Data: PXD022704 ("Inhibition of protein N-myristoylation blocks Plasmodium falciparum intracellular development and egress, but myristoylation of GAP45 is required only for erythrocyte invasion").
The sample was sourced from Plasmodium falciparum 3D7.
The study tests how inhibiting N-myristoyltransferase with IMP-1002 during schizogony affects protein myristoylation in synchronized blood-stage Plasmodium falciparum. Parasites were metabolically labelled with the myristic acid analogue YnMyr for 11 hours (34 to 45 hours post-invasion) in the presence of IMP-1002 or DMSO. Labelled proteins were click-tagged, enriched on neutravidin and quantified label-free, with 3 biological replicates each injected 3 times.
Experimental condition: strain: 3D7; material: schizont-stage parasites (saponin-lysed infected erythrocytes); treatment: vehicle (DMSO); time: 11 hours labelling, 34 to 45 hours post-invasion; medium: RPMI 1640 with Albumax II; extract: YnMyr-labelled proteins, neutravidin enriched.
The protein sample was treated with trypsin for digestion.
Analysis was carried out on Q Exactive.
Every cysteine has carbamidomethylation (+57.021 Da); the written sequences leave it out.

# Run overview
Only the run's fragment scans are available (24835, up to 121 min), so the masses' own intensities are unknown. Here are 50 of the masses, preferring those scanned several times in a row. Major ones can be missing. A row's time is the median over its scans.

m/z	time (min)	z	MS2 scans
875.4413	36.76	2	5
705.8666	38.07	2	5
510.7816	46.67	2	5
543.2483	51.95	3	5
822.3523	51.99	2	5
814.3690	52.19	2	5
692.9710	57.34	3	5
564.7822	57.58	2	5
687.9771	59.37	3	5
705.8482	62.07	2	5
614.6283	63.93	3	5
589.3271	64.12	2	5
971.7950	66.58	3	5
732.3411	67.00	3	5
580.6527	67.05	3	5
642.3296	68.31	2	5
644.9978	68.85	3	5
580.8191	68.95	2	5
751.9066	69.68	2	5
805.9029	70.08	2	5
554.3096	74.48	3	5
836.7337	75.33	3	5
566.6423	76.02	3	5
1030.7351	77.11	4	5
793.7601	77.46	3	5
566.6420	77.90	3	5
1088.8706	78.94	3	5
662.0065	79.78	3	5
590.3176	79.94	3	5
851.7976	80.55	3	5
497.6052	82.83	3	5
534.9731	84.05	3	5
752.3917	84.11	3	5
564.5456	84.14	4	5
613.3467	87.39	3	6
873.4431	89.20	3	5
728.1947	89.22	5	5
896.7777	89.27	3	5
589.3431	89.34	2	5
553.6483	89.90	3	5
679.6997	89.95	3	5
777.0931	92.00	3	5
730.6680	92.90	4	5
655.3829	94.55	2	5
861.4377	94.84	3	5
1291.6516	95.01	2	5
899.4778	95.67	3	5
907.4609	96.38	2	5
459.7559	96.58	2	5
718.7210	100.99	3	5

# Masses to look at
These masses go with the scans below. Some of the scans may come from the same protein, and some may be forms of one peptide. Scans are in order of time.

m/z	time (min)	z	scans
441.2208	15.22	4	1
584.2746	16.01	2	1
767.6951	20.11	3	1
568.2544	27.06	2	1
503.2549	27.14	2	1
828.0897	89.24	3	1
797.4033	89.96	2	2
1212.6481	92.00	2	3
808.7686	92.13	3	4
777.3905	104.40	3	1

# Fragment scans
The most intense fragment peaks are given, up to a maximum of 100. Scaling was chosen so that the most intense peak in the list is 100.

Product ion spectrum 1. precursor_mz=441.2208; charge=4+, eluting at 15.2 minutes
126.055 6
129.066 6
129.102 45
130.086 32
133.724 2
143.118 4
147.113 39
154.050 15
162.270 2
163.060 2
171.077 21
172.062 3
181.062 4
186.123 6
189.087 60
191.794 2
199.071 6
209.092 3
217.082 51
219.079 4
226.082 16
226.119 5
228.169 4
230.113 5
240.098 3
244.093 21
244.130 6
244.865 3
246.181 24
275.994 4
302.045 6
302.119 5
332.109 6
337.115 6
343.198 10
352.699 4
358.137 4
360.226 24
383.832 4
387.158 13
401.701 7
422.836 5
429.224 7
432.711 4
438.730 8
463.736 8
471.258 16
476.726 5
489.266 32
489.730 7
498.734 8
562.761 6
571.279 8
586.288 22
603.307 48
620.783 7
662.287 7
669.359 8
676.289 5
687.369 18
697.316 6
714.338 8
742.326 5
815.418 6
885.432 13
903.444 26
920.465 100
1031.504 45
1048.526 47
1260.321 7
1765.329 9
Peak labels:
189.087,a2
217.082,b2
603.307,y5
129.102,y1-18
1031.504,b9
147.113,y1
489.266,y4
130.086,y1-17
903.444,b8
360.226,y3
246.181,y2
586.288,y5-17
244.093,int(NE)
687.369,b6
471.258,y4-18
226.082,int(NE-18)
885.432,b8-18
343.198,y3-17
669.359,b6-18
714.338,y6-17
571.279,b5-17
401.701,b7(2+)
244.130,int(DK)
332.109,b3
199.071,b2-18
230.113,int(TQ)
358.137,int(NEN)
228.169,y2-18
First choice: SEDKKVDTQQNENVK (99%)

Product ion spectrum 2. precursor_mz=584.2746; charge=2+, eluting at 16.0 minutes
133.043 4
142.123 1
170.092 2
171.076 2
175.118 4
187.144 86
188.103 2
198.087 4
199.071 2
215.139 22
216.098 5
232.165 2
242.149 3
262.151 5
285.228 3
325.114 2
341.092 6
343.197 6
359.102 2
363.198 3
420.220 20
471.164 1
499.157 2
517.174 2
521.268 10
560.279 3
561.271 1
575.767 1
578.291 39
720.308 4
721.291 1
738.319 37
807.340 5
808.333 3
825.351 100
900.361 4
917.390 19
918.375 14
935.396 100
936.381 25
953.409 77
Peak labels:
825.351,y8
935.396,y9-18
187.144,a2
953.409,y9
578.291,y6
738.319,y7
936.381,y9-17
215.139,b2
420.220,y4
521.268,y5
343.197,b3
216.098,int(QS)
262.151,y2
807.340,y8-18
198.087,int(QS-18)
720.308,y7-18
175.118,y1
133.043,immonium C(cam)
242.149,int(LQ)
560.279,y6-18
363.198,y3
188.103,int(QS-28)
575.767,precursor-17(2+)
721.291,y7-17
First choice: TLQSCGTGTSR (99%)

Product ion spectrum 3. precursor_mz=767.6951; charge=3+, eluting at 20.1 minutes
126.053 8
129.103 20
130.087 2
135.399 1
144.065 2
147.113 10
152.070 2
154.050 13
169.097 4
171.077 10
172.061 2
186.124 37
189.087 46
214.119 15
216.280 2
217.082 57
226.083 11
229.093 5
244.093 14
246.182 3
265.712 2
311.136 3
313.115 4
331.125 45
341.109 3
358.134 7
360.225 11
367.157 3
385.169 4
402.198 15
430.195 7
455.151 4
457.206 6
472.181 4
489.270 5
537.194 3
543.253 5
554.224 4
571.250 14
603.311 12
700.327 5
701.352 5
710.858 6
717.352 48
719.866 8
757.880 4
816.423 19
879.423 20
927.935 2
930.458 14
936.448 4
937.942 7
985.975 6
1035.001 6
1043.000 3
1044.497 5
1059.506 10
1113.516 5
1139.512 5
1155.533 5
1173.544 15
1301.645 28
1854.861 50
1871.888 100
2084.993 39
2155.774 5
Peak labels:
1871.888,y16
217.082,b2
1854.861,y16-17
717.352,y6
189.087,a2
331.125,b3
2084.993,y18
186.124,int(NV-28)
1301.645,y11
129.103,y1-18
879.423,y15(2+)
816.423,y7
402.198,a4
214.119,int(NV)
1173.544,y10
244.093,int(EN)
930.458,y8
603.311,y5
360.225,y3
226.083,int(EN-18)
147.113,y1
1059.506,y9
358.134,int(NNE)
430.195,b4
457.206,int(ENVN)
985.975,y17(2+)
1155.533,y10-18
489.270,y4
229.093,int(NN)
700.327,y6-17
936.448,y16(2+)
757.880,y13(2+)
313.115,b3-18
472.181,int(NNEN)
1043.000,y18(2+)
246.182,y2
927.935,y16-17(2+)
130.087,y1-17
First choice: SENVNNENVKNENVNNENVK (99%)

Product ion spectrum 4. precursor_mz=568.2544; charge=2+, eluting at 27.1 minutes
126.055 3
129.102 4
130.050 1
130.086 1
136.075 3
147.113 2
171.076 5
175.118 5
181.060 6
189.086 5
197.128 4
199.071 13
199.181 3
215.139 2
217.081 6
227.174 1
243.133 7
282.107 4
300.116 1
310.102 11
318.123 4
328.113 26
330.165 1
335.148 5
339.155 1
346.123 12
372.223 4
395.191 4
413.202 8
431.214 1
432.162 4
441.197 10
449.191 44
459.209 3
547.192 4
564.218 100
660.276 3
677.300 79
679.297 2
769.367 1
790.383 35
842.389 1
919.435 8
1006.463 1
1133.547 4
Peak labels:
564.218,y4
677.300,y5
449.191,y3
790.383,y6
328.113,b3-18
199.071,b2-18
346.123,b3
441.197,b4-18
919.435,y7
243.133,int(EL)
217.081,b2
335.148,y2
175.118,y1
189.086,a2
432.162,y3-17
547.192,y4-17
318.123,y2-17
199.181,int(LI-28)
660.276,y5-17
459.209,b4
215.139,int(EL-28)
330.165,int(SEL)
1006.463,y8
431.214,a4
227.174,int(LI)
339.155,y5(2+)
First choice: ESELIDNCR (99%)

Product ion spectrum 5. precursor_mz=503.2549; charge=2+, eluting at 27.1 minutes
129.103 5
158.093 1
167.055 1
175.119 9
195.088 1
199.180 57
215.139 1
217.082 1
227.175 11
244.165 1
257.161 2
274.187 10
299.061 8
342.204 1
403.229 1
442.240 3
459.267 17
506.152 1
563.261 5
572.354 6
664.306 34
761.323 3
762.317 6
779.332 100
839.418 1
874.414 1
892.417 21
Peak labels:
779.332,y6
199.180,a2
664.306,y5
892.417,y7
227.175,b2
274.187,y2
175.119,y1
563.261,y4
761.323,y6-18
257.161,y2-17
342.204,b3
403.229,y3
874.414,y7-18
506.152,int(DTCE)
217.082,int(DT)
158.093,y1-17
First choice: IIDTCEVR (99%)

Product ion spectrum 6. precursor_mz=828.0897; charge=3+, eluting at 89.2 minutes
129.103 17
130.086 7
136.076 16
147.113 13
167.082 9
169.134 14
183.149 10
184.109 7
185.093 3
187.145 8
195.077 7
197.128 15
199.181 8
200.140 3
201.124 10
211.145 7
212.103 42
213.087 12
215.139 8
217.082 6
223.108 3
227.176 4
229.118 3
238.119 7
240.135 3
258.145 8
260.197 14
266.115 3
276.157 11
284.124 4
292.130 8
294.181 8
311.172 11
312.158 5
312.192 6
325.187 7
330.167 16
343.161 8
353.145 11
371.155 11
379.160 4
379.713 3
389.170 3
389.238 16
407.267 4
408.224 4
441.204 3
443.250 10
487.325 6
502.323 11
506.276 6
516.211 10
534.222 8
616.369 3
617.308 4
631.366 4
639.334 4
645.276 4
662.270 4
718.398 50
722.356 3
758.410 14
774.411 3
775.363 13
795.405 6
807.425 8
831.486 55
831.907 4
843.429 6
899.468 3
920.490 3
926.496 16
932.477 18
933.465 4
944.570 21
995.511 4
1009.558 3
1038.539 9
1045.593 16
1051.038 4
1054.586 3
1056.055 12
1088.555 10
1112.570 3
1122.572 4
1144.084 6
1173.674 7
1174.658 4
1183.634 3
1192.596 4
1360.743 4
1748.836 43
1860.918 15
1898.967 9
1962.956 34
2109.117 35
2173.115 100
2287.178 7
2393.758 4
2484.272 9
Peak labels:
831.486,y7
718.398,y6
1962.956,b18-18
944.570,y8
129.103,y1-18
136.076,immonium Y
330.167,int(LTD)
389.238,y3
147.113,y1
775.363,b7-18
213.087,b2-18
371.155,b4-18
502.323,y4
276.157,y2
443.250,int(LTDI)
1038.539,y18-18(2+)
534.222,b5-18
258.145,y2-18
130.086,y1-17
312.158,int(LTD-18)
662.270,b6-18
284.124,b3-18
379.160,int(SYQ)
1360.743,y12
631.366,y5
389.170,b4
First choice: ETASYQLTDISNNTLISEIIEK (90%)
Probably co-isolated: VPNPLTISTTEM(+15.99)EKFYENILK (3+), giving b2 197.128, y2 260.197, b3 311.172, b4 408.224, y4 487.325, y5 616.369, y7 926.496, y9 1183.634, y14 1748.836, y18 2173.115

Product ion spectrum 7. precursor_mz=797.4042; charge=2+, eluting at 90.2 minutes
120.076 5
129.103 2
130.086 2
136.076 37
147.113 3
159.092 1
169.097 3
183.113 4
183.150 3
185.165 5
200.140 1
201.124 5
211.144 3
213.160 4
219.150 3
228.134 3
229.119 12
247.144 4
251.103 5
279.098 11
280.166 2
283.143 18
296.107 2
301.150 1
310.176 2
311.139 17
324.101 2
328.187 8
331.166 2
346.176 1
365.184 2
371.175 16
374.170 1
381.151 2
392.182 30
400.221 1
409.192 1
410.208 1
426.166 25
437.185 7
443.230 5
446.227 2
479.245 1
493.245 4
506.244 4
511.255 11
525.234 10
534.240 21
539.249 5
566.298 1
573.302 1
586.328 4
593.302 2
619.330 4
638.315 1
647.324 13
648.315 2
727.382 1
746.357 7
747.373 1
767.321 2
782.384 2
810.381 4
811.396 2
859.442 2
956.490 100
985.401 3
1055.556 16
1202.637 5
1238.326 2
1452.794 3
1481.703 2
Peak labels:
956.490,y7
136.076,immonium Y
392.182,b3
426.166,int(DYF)
534.240,int(PLCY)
283.143,int(YF-28)
311.139,int(YF)
1055.556,y8
371.175,int(PLC)
647.324,int(PLCYI)
229.119,b2
511.255,a4
279.098,int(DY)
525.234,int(DYFV)
746.357,y5
437.185,int(LCY)
251.103,int(DY-28)
1202.637,y9
539.249,b4
201.124,a2
810.381,int(PLCYIY)
247.144,int(FV)
586.328,y4
147.113,y1
183.150,int(PL-28)
211.144,int(PL)
219.150,int(FV-28)
310.176,y2
324.101,int(CY)
129.103,y1-18
130.086,y1-17
593.302,y9-17(2+)
296.107,int(CY-28)
859.442,y6
638.315,b5
374.170,b3-18
410.208,int(YFV)
First choice: IDYFVPLCYIYK (99%)

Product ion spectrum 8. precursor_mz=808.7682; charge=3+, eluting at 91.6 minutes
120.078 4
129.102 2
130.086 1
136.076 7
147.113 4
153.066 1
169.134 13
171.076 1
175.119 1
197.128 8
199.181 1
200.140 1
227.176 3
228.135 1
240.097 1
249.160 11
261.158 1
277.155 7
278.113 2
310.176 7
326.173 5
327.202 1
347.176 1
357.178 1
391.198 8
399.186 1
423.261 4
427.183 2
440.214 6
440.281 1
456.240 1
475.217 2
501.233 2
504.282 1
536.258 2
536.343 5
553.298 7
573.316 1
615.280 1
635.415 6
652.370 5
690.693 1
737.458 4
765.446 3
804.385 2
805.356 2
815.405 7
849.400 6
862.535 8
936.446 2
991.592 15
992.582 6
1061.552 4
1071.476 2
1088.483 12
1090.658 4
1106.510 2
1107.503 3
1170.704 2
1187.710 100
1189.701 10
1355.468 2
Peak labels:
1187.710,y10
991.592,y8
169.134,int(PV-28)
249.160,a2
862.535,y7
391.198,b3
197.128,int(PV)
310.176,y2
136.076,immonium Y
553.298,int(PVENI)
277.155,b2
635.415,y5
440.214,int(PVEN)
849.400,b7
536.343,y4
326.173,int(PVE)
652.370,int(PVENIV)
423.261,y3
147.113,y1
1090.658,y9
227.176,int(LL)
936.446,b8
129.102,y1-18
278.113,int(YN)
1106.510,b10-18
357.178,int(ENI)
228.135,int(NL)
199.181,int(LL-28)
504.282,b4
200.140,int(NL-28)
130.086,y1-17
327.202,int(NIV)
First choice: IYNLTDESTSIPVENIVLLYK (99%)

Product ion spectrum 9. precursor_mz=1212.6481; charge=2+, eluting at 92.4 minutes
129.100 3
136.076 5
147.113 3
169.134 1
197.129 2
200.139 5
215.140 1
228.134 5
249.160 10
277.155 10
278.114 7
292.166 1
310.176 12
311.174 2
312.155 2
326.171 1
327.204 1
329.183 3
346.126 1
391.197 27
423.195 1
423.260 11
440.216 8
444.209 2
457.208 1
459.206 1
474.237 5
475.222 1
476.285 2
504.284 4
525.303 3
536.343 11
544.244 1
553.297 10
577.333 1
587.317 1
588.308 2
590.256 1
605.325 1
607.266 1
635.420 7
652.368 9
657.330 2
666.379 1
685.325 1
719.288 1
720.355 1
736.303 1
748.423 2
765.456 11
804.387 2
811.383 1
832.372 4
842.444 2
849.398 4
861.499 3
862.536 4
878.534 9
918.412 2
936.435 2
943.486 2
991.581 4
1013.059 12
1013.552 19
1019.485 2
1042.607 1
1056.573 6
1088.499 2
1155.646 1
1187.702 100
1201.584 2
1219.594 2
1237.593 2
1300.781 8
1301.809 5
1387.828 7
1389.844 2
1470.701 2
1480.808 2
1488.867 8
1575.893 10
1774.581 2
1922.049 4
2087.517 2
The same neutral mass as scan 8, in a different charge state. Recurring here: that scan's y1, y2, y3, y4, y5, y7, y8 and y10.
Peak labels:
1187.702,y10
391.197,b3
310.176,y2
536.343,y4
423.260,y3
277.155,b2
1575.893,y14
553.297,int(PVENI)
249.160,a2
652.368,int(PVENIV)
1488.867,y13
1300.781,y11
440.216,int(PVEN)
635.420,y5
1387.828,y12
278.114,int(YN)
136.076,immonium Y
200.139,int(NL-28)
228.134,int(NL)
504.284,b4
849.398,b7
862.536,y7
991.581,y8
832.372,b7-17
147.113,y1
329.183,int(NLT)
197.129,int(PV)
311.174,int(NLT-18)
918.412,b8-18
936.435,b8
476.285,a4
1219.594,b11-18
1237.593,b11
588.308,b5-17
444.209,int(NLTD)
346.126,int(TDE)
605.325,b5
587.317,b5-18
326.171,int(PVE)
459.206,int(LTDE)
720.355,b6
292.166,y2-18
327.204,int(NIV)
215.140,int(LT)
577.333,a5
169.134,int(PV-28)
First choice: IYNLTDESTSIPVENIVLLYK (99%)

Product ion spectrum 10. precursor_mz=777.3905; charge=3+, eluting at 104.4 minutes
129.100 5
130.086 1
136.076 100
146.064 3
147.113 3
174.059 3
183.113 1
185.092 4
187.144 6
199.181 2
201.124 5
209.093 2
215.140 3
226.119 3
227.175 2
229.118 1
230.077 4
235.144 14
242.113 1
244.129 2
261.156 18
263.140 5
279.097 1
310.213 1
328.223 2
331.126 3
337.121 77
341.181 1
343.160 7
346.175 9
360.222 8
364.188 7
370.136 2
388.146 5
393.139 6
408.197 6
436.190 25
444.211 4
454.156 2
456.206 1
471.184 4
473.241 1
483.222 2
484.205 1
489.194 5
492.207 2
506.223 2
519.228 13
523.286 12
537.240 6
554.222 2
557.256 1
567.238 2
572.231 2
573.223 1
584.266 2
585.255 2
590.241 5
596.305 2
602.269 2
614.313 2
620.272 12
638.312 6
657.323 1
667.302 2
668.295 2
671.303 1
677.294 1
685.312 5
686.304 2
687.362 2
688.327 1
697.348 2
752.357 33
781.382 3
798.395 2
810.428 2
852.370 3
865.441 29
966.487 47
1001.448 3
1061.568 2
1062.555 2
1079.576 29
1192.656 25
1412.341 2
Peak labels:
136.076,immonium Y
337.121,b2
966.487,y8
752.357,y6
1079.576,y9
865.441,y7
1192.656,y10
436.190,b3
261.156,y2
235.144,int(YV-28)
519.228,b4-18
523.286,y4
620.272,b5-18
346.175,int(YVT-18)
360.222,y3
343.160,int(NDI)
364.188,int(YVT)
393.139,int(NDY)
537.240,b4
408.197,a3
187.144,int(LT-28)
638.312,y5
388.146,int(GTND)
263.140,int(YV)
201.124,int(VT)
230.077,int(ND)
444.211,int(TNDI)
215.140,int(LT)
331.126,int(TND)
174.059,b1
146.064,a1
147.113,y1
492.207,int(NDYV)
244.129,y2-17
1061.568,y9-18
1062.555,y9-17
328.223,int(LLT)
506.223,int(INDY)
199.181,int(IL-28)
227.175,int(IL)
310.213,int(LLT-18)
279.097,int(DY)
130.086,y1-17
229.118,int(DI)
677.294,b6-18
183.113,int(VT-18)
First choice: (+42.01)-MYVTTGTNDILLTINDYVNK (99%)

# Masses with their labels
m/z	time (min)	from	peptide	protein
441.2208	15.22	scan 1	SEDKKVDTQQNENVK	Ubiquitin-like domain-containing protein (Q8IB31)
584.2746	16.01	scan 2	TLQSCGTGTSR	Ubiquitin-like domain-containing protein (Q8IB31)
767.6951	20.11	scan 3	SENVNNENVKNENVNNENVK	Ubiquitin-like domain-containing protein (Q8IB31)
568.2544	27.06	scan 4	ESELIDNCR	Ubiquitin-like domain-containing protein (Q8IB31)
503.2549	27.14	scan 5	IIDTCEVR	Ubiquitin-like domain-containing protein (Q8IB31)
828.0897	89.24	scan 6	ETASYQLTDISNNTLISEIIEK	Ubiquitin-like domain-containing protein (Q8IB31)
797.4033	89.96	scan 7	IDYFVPLCYIYK	Ubiquitin-like domain-containing protein (Q8IB31)
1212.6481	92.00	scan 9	IYNLTDESTSIPVENIVLLYK	Ubiquitin-like domain-containing protein (Q8IB31)
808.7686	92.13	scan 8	IYNLTDESTSIPVENIVLLYK	Ubiquitin-like domain-containing protein (Q8IB31)
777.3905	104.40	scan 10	(+42.01)-MYVTTGTNDILLTINDYVNK	Ubiquitin-like domain-containing protein (Q8IB31)

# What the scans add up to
- Scans 1, 2, 3, 4, 5, 6, 7, 8, 9 and 10: 9 peptides of Ubiquitin-like domain-containing protein (PF3D7_0819600, Q8IB31). These scans cover residues 1-42, 98-108, 125-132, 138-158, 170-190 and 213-247 of its 277 residues.